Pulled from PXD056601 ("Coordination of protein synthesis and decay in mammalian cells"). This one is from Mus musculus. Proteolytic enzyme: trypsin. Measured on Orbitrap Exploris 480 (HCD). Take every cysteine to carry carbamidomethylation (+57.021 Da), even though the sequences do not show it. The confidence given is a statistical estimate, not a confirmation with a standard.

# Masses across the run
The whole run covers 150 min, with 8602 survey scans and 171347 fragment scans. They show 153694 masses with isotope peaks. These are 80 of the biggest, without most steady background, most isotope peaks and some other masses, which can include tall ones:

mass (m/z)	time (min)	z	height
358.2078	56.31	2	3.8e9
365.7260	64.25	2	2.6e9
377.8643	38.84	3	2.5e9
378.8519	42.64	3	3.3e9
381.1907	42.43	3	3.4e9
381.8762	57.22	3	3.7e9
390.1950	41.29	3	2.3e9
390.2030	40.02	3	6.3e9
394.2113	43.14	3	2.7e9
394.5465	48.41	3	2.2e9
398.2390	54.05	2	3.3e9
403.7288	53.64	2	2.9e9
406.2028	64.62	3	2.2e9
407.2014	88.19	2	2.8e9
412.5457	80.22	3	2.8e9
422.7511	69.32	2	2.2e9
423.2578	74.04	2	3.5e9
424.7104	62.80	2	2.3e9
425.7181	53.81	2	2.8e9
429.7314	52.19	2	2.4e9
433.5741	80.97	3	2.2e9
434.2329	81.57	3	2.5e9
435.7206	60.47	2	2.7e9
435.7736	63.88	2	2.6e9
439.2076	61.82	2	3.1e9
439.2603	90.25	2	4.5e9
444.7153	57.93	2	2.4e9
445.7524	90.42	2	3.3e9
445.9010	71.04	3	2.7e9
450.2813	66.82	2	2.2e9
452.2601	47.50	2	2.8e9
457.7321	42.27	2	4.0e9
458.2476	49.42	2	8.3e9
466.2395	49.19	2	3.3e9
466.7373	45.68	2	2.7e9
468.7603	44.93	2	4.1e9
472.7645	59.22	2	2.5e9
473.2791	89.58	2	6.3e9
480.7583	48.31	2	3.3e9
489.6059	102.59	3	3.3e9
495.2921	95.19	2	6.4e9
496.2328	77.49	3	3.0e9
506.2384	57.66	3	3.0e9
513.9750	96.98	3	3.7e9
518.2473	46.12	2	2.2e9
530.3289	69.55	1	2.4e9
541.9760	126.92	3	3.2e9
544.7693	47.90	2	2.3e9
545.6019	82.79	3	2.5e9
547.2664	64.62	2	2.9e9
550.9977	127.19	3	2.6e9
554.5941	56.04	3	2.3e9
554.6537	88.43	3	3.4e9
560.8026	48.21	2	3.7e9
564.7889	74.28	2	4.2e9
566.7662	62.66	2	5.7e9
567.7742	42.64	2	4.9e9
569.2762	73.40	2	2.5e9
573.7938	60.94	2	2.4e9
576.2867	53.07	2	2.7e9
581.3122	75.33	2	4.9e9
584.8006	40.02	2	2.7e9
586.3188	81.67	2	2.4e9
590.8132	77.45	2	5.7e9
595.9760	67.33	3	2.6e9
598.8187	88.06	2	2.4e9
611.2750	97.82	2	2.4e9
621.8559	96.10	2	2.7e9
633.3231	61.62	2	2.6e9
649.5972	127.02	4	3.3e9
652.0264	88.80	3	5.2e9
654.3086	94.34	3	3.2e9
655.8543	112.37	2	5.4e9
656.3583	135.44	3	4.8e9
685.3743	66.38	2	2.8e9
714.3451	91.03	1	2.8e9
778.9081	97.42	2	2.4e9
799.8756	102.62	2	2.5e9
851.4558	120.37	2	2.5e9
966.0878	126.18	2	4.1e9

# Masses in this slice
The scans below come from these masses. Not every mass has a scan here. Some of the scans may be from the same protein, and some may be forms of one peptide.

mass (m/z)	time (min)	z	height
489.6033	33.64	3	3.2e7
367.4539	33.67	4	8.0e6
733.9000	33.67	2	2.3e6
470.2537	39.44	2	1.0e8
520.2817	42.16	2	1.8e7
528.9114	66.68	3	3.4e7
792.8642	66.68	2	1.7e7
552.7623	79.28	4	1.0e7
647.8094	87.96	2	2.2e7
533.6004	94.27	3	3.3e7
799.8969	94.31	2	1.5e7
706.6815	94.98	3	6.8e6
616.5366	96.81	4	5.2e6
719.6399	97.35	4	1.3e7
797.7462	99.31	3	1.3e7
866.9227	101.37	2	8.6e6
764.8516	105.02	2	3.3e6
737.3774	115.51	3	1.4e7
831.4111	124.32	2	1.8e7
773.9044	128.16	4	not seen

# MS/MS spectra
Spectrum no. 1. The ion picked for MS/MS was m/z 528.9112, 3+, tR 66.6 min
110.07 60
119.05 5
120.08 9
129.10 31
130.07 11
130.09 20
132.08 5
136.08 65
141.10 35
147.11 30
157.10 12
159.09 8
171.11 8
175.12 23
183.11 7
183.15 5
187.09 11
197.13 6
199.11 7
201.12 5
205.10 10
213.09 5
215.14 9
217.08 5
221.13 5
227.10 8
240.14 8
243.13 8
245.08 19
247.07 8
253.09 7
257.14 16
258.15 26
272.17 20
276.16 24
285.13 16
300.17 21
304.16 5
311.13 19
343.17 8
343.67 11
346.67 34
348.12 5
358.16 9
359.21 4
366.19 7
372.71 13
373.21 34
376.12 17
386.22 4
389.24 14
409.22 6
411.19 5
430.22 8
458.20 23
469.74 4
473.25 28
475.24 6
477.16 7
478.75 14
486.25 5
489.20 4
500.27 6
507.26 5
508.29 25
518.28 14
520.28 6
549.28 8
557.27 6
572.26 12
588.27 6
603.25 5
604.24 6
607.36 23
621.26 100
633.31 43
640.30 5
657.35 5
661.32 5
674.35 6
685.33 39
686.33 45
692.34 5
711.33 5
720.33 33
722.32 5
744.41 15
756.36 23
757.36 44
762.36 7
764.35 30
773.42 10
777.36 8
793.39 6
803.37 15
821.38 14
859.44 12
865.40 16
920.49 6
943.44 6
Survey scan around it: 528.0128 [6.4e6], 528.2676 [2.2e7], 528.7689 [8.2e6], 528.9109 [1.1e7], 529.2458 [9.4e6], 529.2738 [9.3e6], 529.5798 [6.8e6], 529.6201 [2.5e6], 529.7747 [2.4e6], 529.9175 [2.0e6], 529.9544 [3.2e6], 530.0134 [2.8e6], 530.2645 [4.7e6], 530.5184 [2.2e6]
Annotation: y1+ = 147.11; y2+ = 276.16; y3+ = 389.24; y4+ = 518.28; y5+ = 633.31; y6+ = 764.35; y7+ = 865.40; y12++ = 711.33; b5+ = 621.26; b5++ = 311.13; b6+ = 720.33; b7+ = 821.38; b7++ = 411.19; y1-H2O+ = 129.10; y1-NH3+ = 130.09; y2-H2O+ = 258.15; y4-H2O+ = 500.27; b5-H2O+ = 603.25; b5-NH3+ = 604.24; b7-H2O+ = 803.37; a6+ = 692.34; a7+ = 793.39; internal-TMD = 348.12; internal-DEI = 358.16; internal-MDE = 376.12; internal-GRED = 458.20; internal-TMDE = 477.16; internal-MDEI = 489.20; imm. Y = 136.08
Candidates:
1) YGREDVTMDEIEK [0.99]
Likely also present: LWAPDSPNR, 2+, precursor 528.27. Ions: y1+ = 175.12; b2+ = 300.17; y3+ = 386.22; y4+ = 473.25; y5+ = 588.27; y7+ = 756.36

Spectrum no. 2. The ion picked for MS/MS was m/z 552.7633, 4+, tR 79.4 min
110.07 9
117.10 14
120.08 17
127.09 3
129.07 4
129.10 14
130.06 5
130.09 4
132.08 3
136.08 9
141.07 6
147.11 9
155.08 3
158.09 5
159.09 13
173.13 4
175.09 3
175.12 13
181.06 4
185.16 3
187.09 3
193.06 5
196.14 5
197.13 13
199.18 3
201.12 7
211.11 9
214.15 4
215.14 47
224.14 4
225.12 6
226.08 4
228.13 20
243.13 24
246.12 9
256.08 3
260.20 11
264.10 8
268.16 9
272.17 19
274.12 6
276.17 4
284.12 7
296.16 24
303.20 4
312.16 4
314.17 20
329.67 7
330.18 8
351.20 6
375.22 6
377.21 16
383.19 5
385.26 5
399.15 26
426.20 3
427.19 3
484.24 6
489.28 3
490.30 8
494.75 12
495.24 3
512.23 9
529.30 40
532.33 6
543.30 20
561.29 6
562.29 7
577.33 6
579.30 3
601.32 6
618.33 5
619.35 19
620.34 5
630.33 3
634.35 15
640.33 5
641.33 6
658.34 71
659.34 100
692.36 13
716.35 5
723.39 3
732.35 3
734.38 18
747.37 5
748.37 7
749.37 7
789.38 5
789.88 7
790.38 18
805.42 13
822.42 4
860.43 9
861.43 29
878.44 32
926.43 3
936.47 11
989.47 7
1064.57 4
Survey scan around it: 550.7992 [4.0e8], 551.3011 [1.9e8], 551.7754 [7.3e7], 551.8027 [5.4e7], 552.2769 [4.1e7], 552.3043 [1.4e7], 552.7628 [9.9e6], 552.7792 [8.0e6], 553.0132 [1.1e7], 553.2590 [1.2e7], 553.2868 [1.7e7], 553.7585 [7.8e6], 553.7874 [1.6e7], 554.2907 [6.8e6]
Annotation: y1+ = 175.12; y2+ = 276.17; y3+ = 377.21; y4+ = 490.30; y5+ = 577.33; y6+ = 634.35; y8+ = 822.42; y9+ = 936.47; y10+ = 1064.57; y11++ = 601.32; y13++ = 716.35; y14++ = 789.88; y16++ = 926.43; y1-NH3+ = 158.09; b2-H2O+ = 226.08; b4-H2O+ = 426.20; b4-NH3+ = 427.19; imm. H = 110.07; imm. F = 120.08; imm. W = 159.09
Candidates:
1) QDISWFDDHKNSTGSLTTR [0.99]
Likely also present: ELAMPGEDLK, 2+, precursor 551.78. Ions: y1+ = 147.11; b2+ = 243.13; y2+ = 260.20; b3+ = 314.17; y3+ = 375.22; y5+ = 561.29; y6+ = 658.34; y7+ = 789.38

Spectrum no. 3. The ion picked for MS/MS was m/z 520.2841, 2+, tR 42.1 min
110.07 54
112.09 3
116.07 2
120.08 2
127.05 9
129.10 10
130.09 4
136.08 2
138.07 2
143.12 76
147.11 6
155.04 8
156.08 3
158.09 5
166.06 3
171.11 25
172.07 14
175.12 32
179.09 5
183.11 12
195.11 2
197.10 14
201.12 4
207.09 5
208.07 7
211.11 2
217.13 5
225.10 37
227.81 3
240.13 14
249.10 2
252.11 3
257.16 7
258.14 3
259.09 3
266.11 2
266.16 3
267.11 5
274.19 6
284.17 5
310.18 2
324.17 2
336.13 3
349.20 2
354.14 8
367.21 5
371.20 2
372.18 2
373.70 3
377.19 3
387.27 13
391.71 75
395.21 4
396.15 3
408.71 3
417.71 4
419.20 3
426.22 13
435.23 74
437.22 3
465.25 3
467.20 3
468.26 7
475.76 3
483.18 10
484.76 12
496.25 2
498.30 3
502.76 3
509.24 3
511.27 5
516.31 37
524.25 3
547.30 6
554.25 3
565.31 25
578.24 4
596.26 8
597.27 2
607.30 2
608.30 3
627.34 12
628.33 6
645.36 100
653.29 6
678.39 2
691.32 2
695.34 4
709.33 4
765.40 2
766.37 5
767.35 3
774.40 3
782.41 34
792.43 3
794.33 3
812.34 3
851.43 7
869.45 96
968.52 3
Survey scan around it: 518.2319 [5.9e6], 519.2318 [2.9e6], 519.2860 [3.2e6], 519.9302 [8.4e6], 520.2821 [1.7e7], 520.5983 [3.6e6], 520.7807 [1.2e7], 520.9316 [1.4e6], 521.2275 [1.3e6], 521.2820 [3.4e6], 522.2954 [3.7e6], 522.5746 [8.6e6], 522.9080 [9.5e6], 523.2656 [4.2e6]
Annotation: y1+ = 175.12; y2+ = 274.19; y3+ = 387.27; y4+ = 516.31; y5+ = 645.36; y6+ = 782.41; y6++ = 391.71; y7+ = 869.45; y7++ = 435.23; y8+ = 968.52; y8++ = 484.76; b2+ = 171.11; b3+ = 258.14; b4+ = 395.21; b6+ = 653.29; b7+ = 766.37; y1-NH3+ = 158.09; y2-NH3+ = 257.16; y4-H2O+ = 498.30; y5-NH3+ = 628.33; y7-H2O+ = 851.43; y7-H2O++ = 426.22; y8-H2O++ = 475.76; b3-H2O+ = 240.13; b4-H2O+ = 377.19; a2+ = 143.12; a4+ = 367.21; precursor-H2O++ = 511.27; internal-SH-CO = 197.10; internal-SH-H2O = 207.09; internal-SH = 225.10; internal-HE-H2O = 249.10; internal-EE = 259.09; internal-HE = 267.11; internal-VSH = 324.17; internal-SHE = 354.14; internal-EEI = 372.18; internal-HEE = 396.15; internal-SHEE = 483.18; internal-HEEI = 509.24; imm. H = 110.07; imm. R-NH3 = 112.09
Candidates:
1) AVSHEEIVR [0.90]
Likely also present: GNIETNHNLPPSHK, 3+, precursor 519.93. Ions: y1+ = 147.11; b2+ = 172.07; y2+ = 284.17; y3+ = 371.20; y4+ = 468.26; y5+ = 565.31; y6+ = 678.39; y7+ = 792.43

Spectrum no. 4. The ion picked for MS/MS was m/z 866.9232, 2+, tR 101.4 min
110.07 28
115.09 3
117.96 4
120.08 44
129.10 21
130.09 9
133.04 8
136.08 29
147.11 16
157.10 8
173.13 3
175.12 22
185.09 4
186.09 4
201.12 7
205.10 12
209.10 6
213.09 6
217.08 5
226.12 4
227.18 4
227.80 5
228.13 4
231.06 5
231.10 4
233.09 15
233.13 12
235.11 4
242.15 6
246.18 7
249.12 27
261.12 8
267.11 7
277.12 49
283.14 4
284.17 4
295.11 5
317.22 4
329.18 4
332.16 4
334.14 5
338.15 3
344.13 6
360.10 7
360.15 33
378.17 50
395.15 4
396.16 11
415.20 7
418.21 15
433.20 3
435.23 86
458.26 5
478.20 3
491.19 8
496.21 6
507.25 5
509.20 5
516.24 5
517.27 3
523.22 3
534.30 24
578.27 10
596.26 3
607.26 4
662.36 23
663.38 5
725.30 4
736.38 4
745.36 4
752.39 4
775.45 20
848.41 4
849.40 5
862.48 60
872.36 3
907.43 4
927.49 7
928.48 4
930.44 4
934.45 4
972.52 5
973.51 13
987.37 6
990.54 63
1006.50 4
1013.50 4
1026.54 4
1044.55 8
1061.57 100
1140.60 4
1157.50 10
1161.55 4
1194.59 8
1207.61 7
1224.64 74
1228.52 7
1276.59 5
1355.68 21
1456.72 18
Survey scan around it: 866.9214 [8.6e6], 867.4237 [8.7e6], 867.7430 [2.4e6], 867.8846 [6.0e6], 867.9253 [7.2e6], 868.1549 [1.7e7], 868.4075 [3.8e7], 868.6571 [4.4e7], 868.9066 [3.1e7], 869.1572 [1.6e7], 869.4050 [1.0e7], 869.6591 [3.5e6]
Annotation: y1+ = 175.12; y3+ = 435.23; y4+ = 534.30; y5+ = 662.36; y6+ = 775.45; y7+ = 862.48; y8+ = 990.54; y9+ = 1061.57; y10+ = 1224.64; y11+ = 1355.68; y12+ = 1456.72; b2+ = 277.12; b3+ = 378.17; y3-NH3+ = 418.21; y4-NH3+ = 517.27; y8-H2O+ = 972.52; y8-NH3+ = 973.51; y9-NH3+ = 1044.55; y10-NH3+ = 1207.61; b3-H2O+ = 360.15; b4-H2O+ = 491.19; a2+ = 249.12; internal-SL-CO = 173.13; internal-SL = 201.12; internal-TM-CO = 205.10; internal-ET-H2O = 213.09; internal-QV = 228.13; internal-ET = 231.10; internal-TM = 233.09; internal-PY-CO = 233.13; internal-YA = 235.11; internal-LQ = 242.15; internal-PY = 261.12; internal-MY = 295.11; internal-QSL = 329.18; internal-TMY = 396.16; imm. F = 120.08; imm. Y = 136.08
Candidates:
1) FETMYAQSLQVPYR [0.99]

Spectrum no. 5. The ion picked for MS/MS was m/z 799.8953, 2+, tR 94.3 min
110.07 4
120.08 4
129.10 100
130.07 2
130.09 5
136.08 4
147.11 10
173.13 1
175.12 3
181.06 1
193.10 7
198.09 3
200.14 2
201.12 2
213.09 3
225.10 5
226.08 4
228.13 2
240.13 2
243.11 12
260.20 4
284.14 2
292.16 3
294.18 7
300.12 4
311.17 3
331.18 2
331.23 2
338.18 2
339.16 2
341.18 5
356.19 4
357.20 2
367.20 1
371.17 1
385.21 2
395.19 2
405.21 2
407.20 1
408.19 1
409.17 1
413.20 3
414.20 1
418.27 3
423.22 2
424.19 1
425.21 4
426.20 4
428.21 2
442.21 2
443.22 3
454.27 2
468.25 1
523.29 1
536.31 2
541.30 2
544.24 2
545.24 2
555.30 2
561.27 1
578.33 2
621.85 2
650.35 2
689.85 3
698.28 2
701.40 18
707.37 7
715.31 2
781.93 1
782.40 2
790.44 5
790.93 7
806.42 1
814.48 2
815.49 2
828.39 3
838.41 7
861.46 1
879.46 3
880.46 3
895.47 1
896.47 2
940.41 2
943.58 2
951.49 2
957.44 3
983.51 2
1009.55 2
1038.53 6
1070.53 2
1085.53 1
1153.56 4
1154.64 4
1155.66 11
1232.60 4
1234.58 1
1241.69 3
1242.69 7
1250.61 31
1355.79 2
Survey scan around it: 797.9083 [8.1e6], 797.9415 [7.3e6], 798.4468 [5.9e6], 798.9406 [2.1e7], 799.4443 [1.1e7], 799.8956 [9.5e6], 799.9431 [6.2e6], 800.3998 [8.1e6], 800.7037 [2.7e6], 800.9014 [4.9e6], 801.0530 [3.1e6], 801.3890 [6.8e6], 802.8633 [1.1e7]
Annotation: y1+ = 147.11; y2+ = 294.18; y3+ = 423.22; y4+ = 536.31; y5+ = 650.35; y6+ = 707.37; y7+ = 838.41; y8+ = 951.49; y9+ = 1038.53; y10+ = 1153.56; y11+ = 1250.61; y12++ = 689.85; b5+ = 561.27; y1-H2O+ = 129.10; y1-NH3+ = 130.09; y3-H2O+ = 405.21; y11-H2O+ = 1232.60; b3-H2O+ = 331.18; b5-NH3+ = 544.24; a2+ = 193.10; internal-PDS = 300.12; internal-KPD = 341.18; internal-PDSI = 413.20; internal-GNLE = 414.20; internal-KPDS = 428.21; imm. F = 120.08; imm. Y = 136.08
Candidates:
1) GYKPDSIMGNLEFK [0.99]
Likely also present: QNISPDKIPWSALK, 2+, precursor 798.94. Ions: b2+ = 243.11; y2+ = 260.20; y3+ = 331.23; b3+ = 356.19; y4+ = 418.27; y6+ = 701.40; y7+ = 814.48; y11+ = 1241.69

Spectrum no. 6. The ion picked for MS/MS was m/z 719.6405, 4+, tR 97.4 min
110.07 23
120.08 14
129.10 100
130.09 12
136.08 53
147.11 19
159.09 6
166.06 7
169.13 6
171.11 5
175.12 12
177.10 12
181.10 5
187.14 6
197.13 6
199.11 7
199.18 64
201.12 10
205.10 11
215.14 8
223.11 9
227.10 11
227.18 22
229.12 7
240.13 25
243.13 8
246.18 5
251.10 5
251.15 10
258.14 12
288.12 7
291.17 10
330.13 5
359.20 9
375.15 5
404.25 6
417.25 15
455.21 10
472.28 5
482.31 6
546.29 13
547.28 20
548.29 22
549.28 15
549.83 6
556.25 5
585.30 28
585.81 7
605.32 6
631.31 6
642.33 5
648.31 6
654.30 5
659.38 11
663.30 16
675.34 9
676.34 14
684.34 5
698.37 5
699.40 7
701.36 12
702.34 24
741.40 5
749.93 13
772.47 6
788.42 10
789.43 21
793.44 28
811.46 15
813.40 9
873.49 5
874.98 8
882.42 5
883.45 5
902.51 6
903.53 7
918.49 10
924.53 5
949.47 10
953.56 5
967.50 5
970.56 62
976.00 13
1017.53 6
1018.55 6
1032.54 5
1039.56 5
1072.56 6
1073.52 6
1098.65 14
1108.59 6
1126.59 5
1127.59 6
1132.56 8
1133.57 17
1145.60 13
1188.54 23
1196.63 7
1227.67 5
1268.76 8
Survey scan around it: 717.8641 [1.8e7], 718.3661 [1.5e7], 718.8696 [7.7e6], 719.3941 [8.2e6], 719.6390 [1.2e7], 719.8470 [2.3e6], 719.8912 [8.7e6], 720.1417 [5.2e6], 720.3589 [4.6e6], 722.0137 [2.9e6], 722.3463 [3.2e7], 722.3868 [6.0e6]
Annotation: y1+ = 147.11; y2+ = 246.18; y4+ = 417.25; y5+ = 546.29; y6+ = 659.38; y7+ = 772.47; y9+ = 970.56; y10+ = 1098.65; y10++ = 549.83; y12+ = 1268.76; y13++ = 699.40; y14++ = 749.93; y15++ = 793.44; y16++ = 874.98; y17++ = 918.49; y18++ = 976.00; y19++ = 1032.54; y21++ = 1145.60; y24+++ = 883.45; b2+ = 227.18; b7+ = 811.46; b8+ = 924.53; b9+ = 1039.56; b10+ = 1126.59; b20++ = 1108.59; y1-H2O+ = 129.10; y1-NH3+ = 130.09; y14-NH3++ = 741.40; y18-NH3++ = 967.50; a2+ = 199.18; internal-TEG = 288.12; internal-EKT = 359.20; internal-STEG = 375.15; internal-PEID = 455.21; internal-IEKT = 472.28; imm. Y = 136.08; b10+ iso1 = 1127.59
Candidates:
1) IIEKTPEIDSYSTEGLKPTLLEGNVK with an M+1 precursor [0.99]

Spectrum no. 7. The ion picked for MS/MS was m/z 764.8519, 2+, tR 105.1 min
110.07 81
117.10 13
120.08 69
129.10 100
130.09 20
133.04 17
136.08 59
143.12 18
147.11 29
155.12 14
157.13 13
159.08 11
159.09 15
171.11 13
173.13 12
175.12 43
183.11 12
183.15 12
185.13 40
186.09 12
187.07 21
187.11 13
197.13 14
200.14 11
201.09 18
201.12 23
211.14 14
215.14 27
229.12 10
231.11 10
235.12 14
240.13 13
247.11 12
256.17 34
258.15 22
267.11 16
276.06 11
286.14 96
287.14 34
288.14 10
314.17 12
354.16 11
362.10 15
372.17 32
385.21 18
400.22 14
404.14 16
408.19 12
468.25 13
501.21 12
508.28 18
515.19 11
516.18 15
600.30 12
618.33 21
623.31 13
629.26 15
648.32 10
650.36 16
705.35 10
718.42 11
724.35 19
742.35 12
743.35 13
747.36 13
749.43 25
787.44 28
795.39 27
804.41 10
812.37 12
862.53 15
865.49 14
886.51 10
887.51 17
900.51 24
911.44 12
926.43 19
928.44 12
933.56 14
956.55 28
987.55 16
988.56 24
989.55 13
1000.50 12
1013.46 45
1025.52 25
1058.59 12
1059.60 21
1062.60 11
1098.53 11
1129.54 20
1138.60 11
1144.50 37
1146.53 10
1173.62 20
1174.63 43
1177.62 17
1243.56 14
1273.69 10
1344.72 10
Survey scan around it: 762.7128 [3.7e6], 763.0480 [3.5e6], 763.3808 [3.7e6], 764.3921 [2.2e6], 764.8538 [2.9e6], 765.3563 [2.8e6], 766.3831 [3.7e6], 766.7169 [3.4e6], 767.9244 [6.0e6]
Annotation: y1+ = 147.11; y4+ = 508.28; y5+ = 623.31; y6+ = 724.35; y7+ = 795.39; y8+ = 926.43; y9+ = 1013.46; y10+ = 1144.50; b2+ = 187.07; b3+ = 286.14; b4+ = 385.21; y1-H2O+ = 129.10; y1-NH3+ = 130.09; a2+ = 159.08; a3+ = 258.15; internal-DVV = 314.17; imm. F = 120.08
Candidates:
1) ADVVMSMATDDFVK [0.99]
Likely also present: LAAVDATVNQVLASR, 2+, precursor 764.43. Ions: y1+ = 175.12; b2+ = 185.13; b3+ = 256.17; y7+ = 787.44; y8+ = 886.51; y9+ = 987.55; y10+ = 1058.59; y11+ = 1173.62

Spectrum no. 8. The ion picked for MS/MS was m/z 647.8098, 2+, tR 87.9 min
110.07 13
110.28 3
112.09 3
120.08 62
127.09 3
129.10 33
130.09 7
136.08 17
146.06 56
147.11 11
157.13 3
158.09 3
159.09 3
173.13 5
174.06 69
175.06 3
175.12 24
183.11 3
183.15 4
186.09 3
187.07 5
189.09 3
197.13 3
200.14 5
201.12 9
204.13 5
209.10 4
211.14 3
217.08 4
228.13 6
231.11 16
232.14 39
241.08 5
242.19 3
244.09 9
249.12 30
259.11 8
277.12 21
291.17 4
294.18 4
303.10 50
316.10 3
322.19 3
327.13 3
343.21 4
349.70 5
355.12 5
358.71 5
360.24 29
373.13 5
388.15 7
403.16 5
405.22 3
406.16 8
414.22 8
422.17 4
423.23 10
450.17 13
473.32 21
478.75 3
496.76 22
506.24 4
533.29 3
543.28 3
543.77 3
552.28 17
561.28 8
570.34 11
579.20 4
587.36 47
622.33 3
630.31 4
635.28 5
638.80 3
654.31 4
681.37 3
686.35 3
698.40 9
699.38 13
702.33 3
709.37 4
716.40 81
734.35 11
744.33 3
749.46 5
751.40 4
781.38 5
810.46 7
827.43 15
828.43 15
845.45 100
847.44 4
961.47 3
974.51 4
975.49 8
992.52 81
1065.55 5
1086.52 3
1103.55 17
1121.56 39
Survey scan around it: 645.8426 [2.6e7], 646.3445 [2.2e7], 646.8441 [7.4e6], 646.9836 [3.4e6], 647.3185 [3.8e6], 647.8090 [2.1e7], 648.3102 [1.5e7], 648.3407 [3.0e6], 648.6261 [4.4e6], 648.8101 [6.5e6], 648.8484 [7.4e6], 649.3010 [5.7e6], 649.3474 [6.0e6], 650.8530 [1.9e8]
Annotation: y1+ = 175.12; y2+ = 232.14; y3+ = 360.24; y4+ = 473.32; y5+ = 587.36; y5++ = 294.18; y6+ = 716.40; y6++ = 358.71; y7+ = 845.45; y7++ = 423.23; y8+ = 992.52; y8++ = 496.76; y9+ = 1121.56; y9++ = 561.28; b1+ = 174.06; b2+ = 303.10; b3+ = 450.17; y1-NH3+ = 158.09; y3-NH3+ = 343.21; y5-NH3+ = 570.34; y6-H2O+ = 698.40; y6-NH3+ = 699.38; y6-H2O++ = 349.70; y7-H2O+ = 827.43; y7-NH3+ = 828.43; y7-H2O++ = 414.22; y8-H2O+ = 974.51; y8-NH3+ = 975.49; y9-H2O+ = 1103.55; y9-H2O++ = 552.28; a1+ = 146.06; a3+ = 422.17; precursor-H2O++ = 638.80; internal-NL-CO = 200.14; internal-NL = 228.13; internal-LK = 242.19; internal-EN = 244.09; internal-EF-CO = 249.12; internal-EF = 277.12; internal-EFE-H2O = 388.15; internal-EFE = 406.16; imm. R-NH3 = 112.09; imm. F = 120.08; b1+ iso1 = 175.06
Candidates:
1) [Acetyl]-MEFEENLKGR [0.99]

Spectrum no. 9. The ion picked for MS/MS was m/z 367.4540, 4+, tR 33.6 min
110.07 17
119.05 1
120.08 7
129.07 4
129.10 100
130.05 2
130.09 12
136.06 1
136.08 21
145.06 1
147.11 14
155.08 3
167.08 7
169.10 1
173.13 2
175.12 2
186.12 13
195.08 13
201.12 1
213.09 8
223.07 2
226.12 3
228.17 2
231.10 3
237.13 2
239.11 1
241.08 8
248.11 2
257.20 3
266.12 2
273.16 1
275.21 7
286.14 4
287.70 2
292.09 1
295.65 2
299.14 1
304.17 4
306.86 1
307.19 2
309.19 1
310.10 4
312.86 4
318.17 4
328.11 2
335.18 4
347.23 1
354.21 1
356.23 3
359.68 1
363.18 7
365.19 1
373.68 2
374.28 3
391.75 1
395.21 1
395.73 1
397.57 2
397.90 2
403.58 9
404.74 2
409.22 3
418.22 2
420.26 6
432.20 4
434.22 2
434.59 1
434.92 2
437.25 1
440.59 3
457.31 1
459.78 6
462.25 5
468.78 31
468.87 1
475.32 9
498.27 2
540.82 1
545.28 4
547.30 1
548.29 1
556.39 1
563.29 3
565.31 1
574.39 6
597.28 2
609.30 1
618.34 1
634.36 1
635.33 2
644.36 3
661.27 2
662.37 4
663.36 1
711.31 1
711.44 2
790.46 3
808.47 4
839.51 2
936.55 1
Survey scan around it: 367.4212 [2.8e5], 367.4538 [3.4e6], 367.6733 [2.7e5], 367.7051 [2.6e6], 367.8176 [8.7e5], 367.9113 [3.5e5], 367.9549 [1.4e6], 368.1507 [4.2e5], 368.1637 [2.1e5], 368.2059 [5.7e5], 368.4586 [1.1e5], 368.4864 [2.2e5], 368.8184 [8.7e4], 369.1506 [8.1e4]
Annotation: y1+ = 147.11; y2+ = 275.21; y3+ = 374.28; y4+ = 475.32; y5+ = 574.39; y5++ = 287.70; y6+ = 711.44; y6++ = 356.23; y7++ = 391.75; y8+ = 839.51; y8++ = 420.26; y9+ = 936.55; y9++ = 468.78; y9+++ = 312.86; y12+++ = 403.58; b5++ = 266.12; y1-H2O+ = 129.10; y1-NH3+ = 130.09; y2-H2O+ = 257.20; y4-H2O+ = 457.31; y5-H2O+ = 556.39; y6-H2O++ = 347.23; y9-H2O++ = 459.78; b2-H2O+ = 241.08; b3-H2O+ = 328.11; a2+ = 231.10; internal-PGA = 226.12; internal-SGK = 273.16; internal-KPGA = 354.21; internal-PGAH = 363.18; internal-GAHV = 365.19; internal-AHVT = 409.22; internal-HVTV = 437.25; internal-PGAHV = 462.25; internal-PGAHVT = 563.29; imm. H = 110.07
Candidates:
1) EESGKPGAHVTVKK [0.99]

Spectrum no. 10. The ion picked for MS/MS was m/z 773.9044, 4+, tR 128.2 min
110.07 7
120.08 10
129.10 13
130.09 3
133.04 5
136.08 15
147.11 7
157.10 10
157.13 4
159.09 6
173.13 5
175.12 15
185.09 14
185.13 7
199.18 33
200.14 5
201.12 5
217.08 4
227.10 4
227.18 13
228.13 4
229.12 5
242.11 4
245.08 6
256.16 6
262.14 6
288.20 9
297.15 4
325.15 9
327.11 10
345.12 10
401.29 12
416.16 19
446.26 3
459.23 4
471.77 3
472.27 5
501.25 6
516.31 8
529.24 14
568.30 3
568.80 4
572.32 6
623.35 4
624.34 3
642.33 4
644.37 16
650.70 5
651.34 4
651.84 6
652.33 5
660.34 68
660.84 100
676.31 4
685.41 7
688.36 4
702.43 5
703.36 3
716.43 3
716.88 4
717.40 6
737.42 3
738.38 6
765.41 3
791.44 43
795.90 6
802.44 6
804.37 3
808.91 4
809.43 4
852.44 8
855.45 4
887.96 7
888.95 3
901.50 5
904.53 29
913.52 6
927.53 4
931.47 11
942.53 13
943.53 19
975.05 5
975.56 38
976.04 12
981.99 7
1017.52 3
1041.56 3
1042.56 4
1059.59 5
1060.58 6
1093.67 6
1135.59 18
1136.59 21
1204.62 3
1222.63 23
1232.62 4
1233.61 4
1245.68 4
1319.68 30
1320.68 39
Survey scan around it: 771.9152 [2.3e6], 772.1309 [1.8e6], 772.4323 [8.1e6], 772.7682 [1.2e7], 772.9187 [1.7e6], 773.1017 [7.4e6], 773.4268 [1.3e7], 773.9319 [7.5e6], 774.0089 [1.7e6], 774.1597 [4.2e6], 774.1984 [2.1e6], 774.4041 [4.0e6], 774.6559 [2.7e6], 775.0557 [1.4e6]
Annotation: y1+ = 147.11; y2+ = 262.14; y4+ = 446.26; y6+ = 703.36; y7+ = 802.44; y8+ = 901.50; y11+ = 1245.68; y13++ = 738.38; y14++ = 795.90; y15++ = 852.44; y16++ = 887.96; y17++ = 931.47; y18++ = 981.99; y19++ = 1017.52; b6+ = 702.43; b9+ = 1059.59; b15++ = 809.43; y1-H2O+ = 129.10; y1-NH3+ = 130.09; b4-NH3+ = 459.23; b5-NH3+ = 572.32; b6-NH3+ = 685.41; b8-NH3+ = 913.52; b9-H2O+ = 1041.56; b9-NH3+ = 1042.56; b12-NH3++ = 651.34; imm. H = 110.07
Candidates:
1) QPHILLLDEATSALDTESEKVVQEALDK [0.90]
Likely also present: LLPSCALFQDLLR, 2+, precursor 773.43. Ions: y1+ = 175.12; b2+ = 227.18; y2+ = 288.20; y3+ = 401.29; y4+ = 516.31; b6+ = 642.33; y5+ = 644.37; y6+ = 791.44; y7+ = 904.53; y8+ = 975.56; y9+ = 1135.59; y10+ = 1222.63; y11+ = 1319.68

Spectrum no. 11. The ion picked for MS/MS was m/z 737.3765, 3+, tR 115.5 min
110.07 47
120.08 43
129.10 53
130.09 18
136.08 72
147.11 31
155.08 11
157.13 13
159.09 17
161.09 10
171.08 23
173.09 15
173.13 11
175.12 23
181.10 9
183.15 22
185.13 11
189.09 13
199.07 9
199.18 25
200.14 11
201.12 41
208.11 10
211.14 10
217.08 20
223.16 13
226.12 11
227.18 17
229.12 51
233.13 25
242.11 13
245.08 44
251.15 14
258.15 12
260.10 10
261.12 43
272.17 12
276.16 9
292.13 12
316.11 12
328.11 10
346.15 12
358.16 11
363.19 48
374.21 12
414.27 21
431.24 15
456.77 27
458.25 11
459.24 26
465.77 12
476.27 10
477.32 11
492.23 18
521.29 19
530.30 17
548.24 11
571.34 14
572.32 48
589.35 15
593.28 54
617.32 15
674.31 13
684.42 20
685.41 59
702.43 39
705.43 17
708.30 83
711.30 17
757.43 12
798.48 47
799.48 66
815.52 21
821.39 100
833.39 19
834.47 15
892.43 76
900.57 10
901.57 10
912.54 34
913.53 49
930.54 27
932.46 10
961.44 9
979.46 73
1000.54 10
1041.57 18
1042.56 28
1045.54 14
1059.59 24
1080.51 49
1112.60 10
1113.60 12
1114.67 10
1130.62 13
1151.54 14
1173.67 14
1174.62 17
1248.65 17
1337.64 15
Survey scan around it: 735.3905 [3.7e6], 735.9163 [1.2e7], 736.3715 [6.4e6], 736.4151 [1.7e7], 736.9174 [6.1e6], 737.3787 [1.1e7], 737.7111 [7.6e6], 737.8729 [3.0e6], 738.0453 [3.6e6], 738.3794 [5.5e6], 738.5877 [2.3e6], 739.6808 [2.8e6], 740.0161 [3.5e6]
Compared with scan 10, this peptide measures about 882.48 Da lighter. The peaks in common include that scan's b6+, b9+ and y1+.
Annotation: y1+ = 147.11; y2+ = 276.16; y3+ = 363.19; y4+ = 492.23; y5+ = 593.28; y6+ = 708.30; y7+ = 821.39; y8+ = 892.43; y9+ = 979.46; y10+ = 1080.51; y11+ = 1151.54; b2+ = 226.12; b4+ = 476.27; b5+ = 589.35; b6+ = 702.43; b7+ = 815.52; b8+ = 930.54; b8++ = 465.77; b9+ = 1059.59; b9++ = 530.30; b10+ = 1130.62; y1-H2O+ = 129.10; y1-NH3+ = 130.09; y2-H2O+ = 258.15; y3-H2O++ = 173.09; y9-H2O+ = 961.44; b2-H2O+ = 208.11; b3-NH3+ = 346.15; b4-H2O+ = 458.25; b4-NH3+ = 459.24; b5-H2O+ = 571.34; b5-NH3+ = 572.32; b6-H2O+ = 684.42; b6-NH3+ = 685.41; b7-NH3+ = 798.48; b8-H2O+ = 912.54; b8-NH3+ = 913.53; b8-H2O++ = 456.77; b9-H2O+ = 1041.57; b9-NH3+ = 1042.56; b9-H2O++ = 521.29; b10-H2O+ = 1112.60; b10-NH3+ = 1113.60; internal-AL-CO = 157.13; internal-TS-CO = 161.09; internal-TS-H2O = 171.08; internal-AL = 185.13; internal-TS = 189.09; internal-DT-H2O = 199.07; internal-IL-CO = 199.18; internal-LD-CO = 201.12; internal-DT = 217.08; internal-HI-CO = 223.16; internal-IL = 227.18; internal-LD = 229.12; internal-DE = 245.08; internal-HI = 251.15; internal-DEA = 316.11; internal-LDE = 358.16; imm. H = 110.07
Candidates:
1) QPHILLLDEATSALDTESEK [0.99]

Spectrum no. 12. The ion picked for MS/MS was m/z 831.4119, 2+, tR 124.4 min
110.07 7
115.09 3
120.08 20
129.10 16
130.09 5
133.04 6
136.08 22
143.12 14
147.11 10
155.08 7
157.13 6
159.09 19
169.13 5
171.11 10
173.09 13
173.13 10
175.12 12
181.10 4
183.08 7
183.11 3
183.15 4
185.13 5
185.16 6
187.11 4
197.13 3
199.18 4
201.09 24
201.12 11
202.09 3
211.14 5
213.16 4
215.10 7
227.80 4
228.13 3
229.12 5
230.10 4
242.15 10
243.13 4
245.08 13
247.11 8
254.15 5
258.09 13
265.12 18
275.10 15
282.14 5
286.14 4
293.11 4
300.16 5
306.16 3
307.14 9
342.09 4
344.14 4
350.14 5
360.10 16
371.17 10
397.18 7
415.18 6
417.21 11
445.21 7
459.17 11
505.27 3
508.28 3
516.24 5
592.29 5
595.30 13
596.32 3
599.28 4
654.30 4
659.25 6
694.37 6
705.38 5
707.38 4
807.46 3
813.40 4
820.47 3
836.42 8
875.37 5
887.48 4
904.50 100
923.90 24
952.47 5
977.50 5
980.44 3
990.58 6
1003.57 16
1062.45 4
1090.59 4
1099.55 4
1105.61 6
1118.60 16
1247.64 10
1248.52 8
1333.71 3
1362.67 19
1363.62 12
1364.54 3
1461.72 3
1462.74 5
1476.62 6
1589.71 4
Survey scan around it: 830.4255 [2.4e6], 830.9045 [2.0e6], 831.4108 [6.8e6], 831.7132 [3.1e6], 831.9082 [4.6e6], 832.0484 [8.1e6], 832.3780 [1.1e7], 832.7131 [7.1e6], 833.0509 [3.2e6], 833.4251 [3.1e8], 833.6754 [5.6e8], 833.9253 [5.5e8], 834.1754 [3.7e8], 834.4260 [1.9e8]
Annotation: y1+ = 175.12; y4+ = 595.30; y5+ = 694.37; y7+ = 904.50; y8+ = 1003.57; y9+ = 1118.60; y10+ = 1247.64; y11+ = 1362.67; b2+ = 201.09; b3+ = 300.16; b4+ = 415.18; b6+ = 659.25; y7-NH3+ = 887.48; b2-H2O+ = 183.08; b3-H2O+ = 282.14; b4-H2O+ = 397.18; a2+ = 173.09; internal-AVD = 286.14; internal-DED-H2O = 342.09; internal-DED = 360.10; internal-VDED = 459.17; imm. F = 120.08; imm. W = 159.09
Candidates:
1) EAVDEDVPLVSFWR [0.99]

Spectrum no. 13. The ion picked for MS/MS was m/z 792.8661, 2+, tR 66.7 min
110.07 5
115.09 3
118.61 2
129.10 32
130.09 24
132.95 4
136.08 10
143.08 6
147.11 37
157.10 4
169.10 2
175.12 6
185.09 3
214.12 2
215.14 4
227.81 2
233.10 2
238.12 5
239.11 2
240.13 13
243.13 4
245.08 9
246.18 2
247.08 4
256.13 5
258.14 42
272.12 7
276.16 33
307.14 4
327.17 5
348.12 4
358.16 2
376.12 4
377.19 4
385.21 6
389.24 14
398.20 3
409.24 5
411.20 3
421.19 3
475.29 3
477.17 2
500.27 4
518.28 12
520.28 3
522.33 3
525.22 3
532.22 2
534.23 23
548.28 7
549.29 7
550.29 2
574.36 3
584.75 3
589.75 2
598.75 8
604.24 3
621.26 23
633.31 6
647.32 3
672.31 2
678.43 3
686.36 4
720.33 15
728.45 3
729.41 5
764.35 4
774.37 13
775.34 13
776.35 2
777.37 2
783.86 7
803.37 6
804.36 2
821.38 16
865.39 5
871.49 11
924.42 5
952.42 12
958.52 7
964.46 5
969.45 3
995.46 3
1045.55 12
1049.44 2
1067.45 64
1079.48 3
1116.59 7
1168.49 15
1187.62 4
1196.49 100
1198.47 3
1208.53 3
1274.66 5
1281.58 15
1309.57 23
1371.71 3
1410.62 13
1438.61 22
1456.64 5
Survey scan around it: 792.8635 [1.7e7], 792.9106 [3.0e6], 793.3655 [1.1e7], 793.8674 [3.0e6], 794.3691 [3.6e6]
Same neutral mass as scan 1, in a different charge state and at about the same time. The peaks in common include scan 1's b7++, y1+, y2+, y3+, y4+, y5+, y6+ and y7+.
Annotation: y1+ = 147.11; y2+ = 276.16; y3+ = 389.24; y4+ = 518.28; y5+ = 633.31; y6+ = 764.35; y7+ = 865.39; y8+ = 964.46; y9+ = 1079.48; y10+ = 1208.53; b3+ = 377.19; b5+ = 621.26; b6+ = 720.33; b7+ = 821.38; b7++ = 411.20; b8+ = 952.42; b9+ = 1067.45; b9++ = 534.23; b10+ = 1196.49; b10++ = 598.75; b11+ = 1309.57; b12+ = 1438.61; y1-H2O+ = 129.10; y1-NH3+ = 130.09; y2-H2O+ = 258.14; y4-H2O+ = 500.27; b5-NH3+ = 604.24; b7-H2O+ = 803.37; b7-NH3+ = 804.36; b9-H2O+ = 1049.44; b9-H2O++ = 525.22; b10-H2O++ = 589.75; a8+ = 924.42; a10+ = 1168.49; a11+ = 1281.58; a12+ = 1410.62; precursor-H2O++ = 783.86; internal-EI-CO = 215.14; internal-TM = 233.10; internal-EI = 243.13; internal-ED = 245.08; internal-MD = 247.08; internal-TMD = 348.12; internal-DEI = 358.16; internal-MDE = 376.12; internal-TMDE = 477.17; imm. Y = 136.08
Candidates:
1) YGREDVTMDEIEK [0.99]

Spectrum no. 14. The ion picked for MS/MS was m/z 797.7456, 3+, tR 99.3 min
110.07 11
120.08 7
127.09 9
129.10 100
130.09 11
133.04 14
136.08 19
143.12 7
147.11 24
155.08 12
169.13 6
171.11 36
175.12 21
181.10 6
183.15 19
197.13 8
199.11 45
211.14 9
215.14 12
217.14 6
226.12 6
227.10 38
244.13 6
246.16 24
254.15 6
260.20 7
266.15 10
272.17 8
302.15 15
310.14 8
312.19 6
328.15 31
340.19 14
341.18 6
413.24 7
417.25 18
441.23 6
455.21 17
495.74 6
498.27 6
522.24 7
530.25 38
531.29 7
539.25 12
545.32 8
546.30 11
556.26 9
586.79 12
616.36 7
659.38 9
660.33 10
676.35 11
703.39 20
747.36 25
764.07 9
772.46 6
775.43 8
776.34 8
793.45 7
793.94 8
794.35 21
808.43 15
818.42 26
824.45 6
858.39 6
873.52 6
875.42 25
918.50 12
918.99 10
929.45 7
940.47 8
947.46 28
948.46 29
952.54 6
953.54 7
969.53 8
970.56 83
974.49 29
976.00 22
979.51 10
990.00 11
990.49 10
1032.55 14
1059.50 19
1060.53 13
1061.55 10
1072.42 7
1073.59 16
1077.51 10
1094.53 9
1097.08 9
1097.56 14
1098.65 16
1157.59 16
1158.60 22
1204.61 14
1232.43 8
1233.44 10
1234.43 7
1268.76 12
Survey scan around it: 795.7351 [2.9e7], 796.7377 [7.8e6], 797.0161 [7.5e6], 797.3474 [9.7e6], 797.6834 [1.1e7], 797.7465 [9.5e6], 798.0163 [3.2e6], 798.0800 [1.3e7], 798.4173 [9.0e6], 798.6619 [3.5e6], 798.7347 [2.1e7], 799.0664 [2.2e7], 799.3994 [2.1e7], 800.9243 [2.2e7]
Annotation: y1+ = 147.11; y4+ = 417.25; y5+ = 546.30; y6+ = 659.38; y7+ = 772.46; y8+ = 873.52; y9+ = 970.56; y10+ = 1098.65; y12+ = 1268.76; y15++ = 793.45; y17++ = 918.50; y18++ = 976.00; y19++ = 1032.55; y20++ = 1097.08; y21+++ = 764.07; b2+ = 199.11; b3+ = 328.15; b4+ = 441.23; b5+ = 556.26; y1-H2O+ = 129.10; y1-NH3+ = 130.09; y9-H2O+ = 952.54; y9-NH3+ = 953.54; b2-H2O+ = 181.10; b3-H2O+ = 310.14; a2+ = 171.11; a4+ = 413.24; internal-PTL = 312.19; internal-PEID = 455.21; imm. Y = 136.08
Candidates:
1) TPEIDSYSTEGLKPTLLEGNVK [0.99]
Likely also present: GPVYHENCDCPLEDSAAWLR, 3+, precursor 797.01. Ions: b2+ = 155.08; y1+ = 175.12; b3+ = 254.15; y4+ = 545.32; y5+ = 616.36; y6+ = 703.39; y7+ = 818.42; y8+ = 947.46; b9+ = 1072.42; y10+ = 1157.59

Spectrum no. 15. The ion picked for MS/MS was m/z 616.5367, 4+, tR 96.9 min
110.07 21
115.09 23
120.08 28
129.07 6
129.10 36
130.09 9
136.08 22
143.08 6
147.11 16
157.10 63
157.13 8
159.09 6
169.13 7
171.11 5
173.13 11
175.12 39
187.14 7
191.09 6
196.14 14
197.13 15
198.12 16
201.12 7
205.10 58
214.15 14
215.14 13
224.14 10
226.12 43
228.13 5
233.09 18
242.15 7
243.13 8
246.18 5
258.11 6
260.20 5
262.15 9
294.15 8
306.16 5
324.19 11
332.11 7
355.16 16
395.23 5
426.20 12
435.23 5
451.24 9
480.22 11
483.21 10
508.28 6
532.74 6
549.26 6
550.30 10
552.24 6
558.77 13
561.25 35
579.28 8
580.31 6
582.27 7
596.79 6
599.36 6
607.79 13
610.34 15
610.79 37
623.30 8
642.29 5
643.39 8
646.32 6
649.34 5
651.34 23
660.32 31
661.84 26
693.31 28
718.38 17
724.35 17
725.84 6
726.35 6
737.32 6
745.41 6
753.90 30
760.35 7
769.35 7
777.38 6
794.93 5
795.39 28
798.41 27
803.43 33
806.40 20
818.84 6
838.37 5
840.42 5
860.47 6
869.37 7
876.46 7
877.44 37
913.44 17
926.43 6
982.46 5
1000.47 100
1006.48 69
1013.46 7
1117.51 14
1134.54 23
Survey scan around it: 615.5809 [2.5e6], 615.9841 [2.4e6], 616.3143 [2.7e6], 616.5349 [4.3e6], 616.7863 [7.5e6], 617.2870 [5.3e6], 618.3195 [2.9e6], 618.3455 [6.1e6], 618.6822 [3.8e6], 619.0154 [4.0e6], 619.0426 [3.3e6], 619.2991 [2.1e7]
Compared with scan 7, the neutral mass is about 934.43 Da heavier. The peaks in common include that scan's y1+, y4+, y5+, y6+, y7+, y8+ and y9+.
Annotation: y1+ = 147.11; y2+ = 246.18; y3++ = 197.13; y4+ = 508.28; y5+ = 623.30; y6+ = 724.35; y7+ = 795.39; y8+ = 926.43; y9+ = 1013.46; b2+ = 157.10; b3+ = 294.15; b5+ = 480.22; b10+ = 1006.48; b11++ = 561.25; b12++ = 610.79; b13++ = 660.32; b14++ = 725.84; b15++ = 769.35; y1-NH3+ = 130.09; y7-H2O+ = 777.38; b11-H2O++ = 552.24; b15-H2O++ = 760.35; a2+ = 129.10; internal-TDD = 332.11; internal-PSDRAD = 642.29; imm. H = 110.07; imm. F = 120.08; b14++ iso1 = 726.35
Candidates:
1) VGHGEPSDRADVVMSMATDDFVK [0.99]

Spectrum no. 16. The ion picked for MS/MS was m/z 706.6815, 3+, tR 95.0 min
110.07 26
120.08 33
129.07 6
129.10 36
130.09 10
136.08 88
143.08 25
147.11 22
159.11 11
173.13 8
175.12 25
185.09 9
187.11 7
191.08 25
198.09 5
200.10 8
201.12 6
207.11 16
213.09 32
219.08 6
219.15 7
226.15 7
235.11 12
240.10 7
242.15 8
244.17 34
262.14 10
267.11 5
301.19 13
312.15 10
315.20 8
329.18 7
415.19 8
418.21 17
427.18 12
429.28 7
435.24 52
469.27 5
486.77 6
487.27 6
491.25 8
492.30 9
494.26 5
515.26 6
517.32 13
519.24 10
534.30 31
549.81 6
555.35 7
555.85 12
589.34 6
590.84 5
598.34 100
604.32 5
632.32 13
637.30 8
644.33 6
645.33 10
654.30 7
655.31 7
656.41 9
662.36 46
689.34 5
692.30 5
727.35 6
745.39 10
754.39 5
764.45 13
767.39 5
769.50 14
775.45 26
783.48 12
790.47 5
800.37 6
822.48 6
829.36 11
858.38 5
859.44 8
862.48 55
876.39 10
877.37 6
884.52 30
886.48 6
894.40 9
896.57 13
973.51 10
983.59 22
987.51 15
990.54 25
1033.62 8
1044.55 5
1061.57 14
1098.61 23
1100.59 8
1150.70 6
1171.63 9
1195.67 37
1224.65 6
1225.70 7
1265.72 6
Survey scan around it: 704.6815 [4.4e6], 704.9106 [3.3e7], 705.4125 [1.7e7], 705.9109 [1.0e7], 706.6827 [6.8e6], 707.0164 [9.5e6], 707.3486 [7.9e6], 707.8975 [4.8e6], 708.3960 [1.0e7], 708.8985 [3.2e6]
Relative to scan 4, this peptide measures about 385.19 Da heavier. Recurring here: that scan's y3+, y4+, y5+, y6+, y7+, y8+, y9+ and y10+.
Annotation: y1+ = 175.12; y3+ = 435.24; y4+ = 534.30; y5+ = 662.36; y6+ = 775.45; y7+ = 862.48; y8+ = 990.54; y9+ = 1061.57; y10+ = 1224.65; b7+ = 894.40; y3-NH3+ = 418.21; y5-NH3+ = 645.33; y8-NH3+ = 973.51; y8-H2O++ = 486.77; y9-NH3+ = 1044.55; b2-H2O+ = 240.10; b3-NH3++ = 185.09; b4-H2O+ = 515.26; b7-H2O+ = 876.39; b7-NH3+ = 877.37; internal-QSL = 329.18; imm. F = 120.08; imm. Y = 136.08; y8-H2O++ iso1 = 487.27
Candidates:
1) EQKFETMYAQSLQVPYR [0.99]

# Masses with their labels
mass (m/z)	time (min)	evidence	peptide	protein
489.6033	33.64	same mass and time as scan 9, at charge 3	EESGKPGAHVTVKK	Hnrnpa2b1
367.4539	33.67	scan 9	EESGKPGAHVTVKK	Hnrnpa2b1
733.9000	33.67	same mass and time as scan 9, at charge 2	EESGKPGAHVTVKK	Hnrnpa2b1
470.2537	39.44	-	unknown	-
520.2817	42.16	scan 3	AVSHEEIVR	Abcb1b
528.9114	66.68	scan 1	YGREDVTMDEIEK	Abcb1b (or a close relative)
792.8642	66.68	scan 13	YGREDVTMDEIEK	Abcb1b (or a close relative)
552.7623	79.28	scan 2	QDISWFDDHKNSTGSLTTR	Abcb1b
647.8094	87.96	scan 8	[Acetyl]-MEFEENLKGR	Abcb1b
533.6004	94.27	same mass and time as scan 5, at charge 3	GYKPDSIMGNLEFK	Abcb1b
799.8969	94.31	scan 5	GYKPDSIMGNLEFK	Abcb1b
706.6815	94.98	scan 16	EQKFETMYAQSLQVPYR	Abcb1b
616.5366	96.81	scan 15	VGHGEPSDRADVVMSMATDDFVK	Hsdl2
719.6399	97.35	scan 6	IIEKTPEIDSYSTEGLKPTLLEGNVK with an M+1 precursor	Abcb1b
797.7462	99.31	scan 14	TPEIDSYSTEGLKPTLLEGNVK	Abcb1b
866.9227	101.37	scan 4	FETMYAQSLQVPYR	Abcb1b
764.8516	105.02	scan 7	ADVVMSMATDDFVK	Hsdl2
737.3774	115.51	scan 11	QPHILLLDEATSALDTESEK	Abcb1b (or a close relative)
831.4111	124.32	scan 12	EAVDEDVPLVSFWR	Abcb1b
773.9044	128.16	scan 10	QPHILLLDEATSALDTESEKVVQEALDK	Abcb1b (or a close relative)

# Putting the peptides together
- Scans 1, 2, 3, 4, 5, 6, 8, 10, 11, 12, 13, 14 and 16: 12 peptides of ATP-dependent translocase ABCB1 (Abcb1b, P06795). These scans cover residues 1-10, 381-394, 489-501, 684-697, 797-815, 911-927, 1009-1034, 1137-1145 and 1191-1218 of its 1276 residues. 3 of the peptides could also come from a close relative.
- Scans 7 and 15: 2 peptides of Hydroxysteroid dehydrogenase-like protein 2 (Hsdl2, Q2TPA8). These scans cover residues 428-450 of its 490 residues.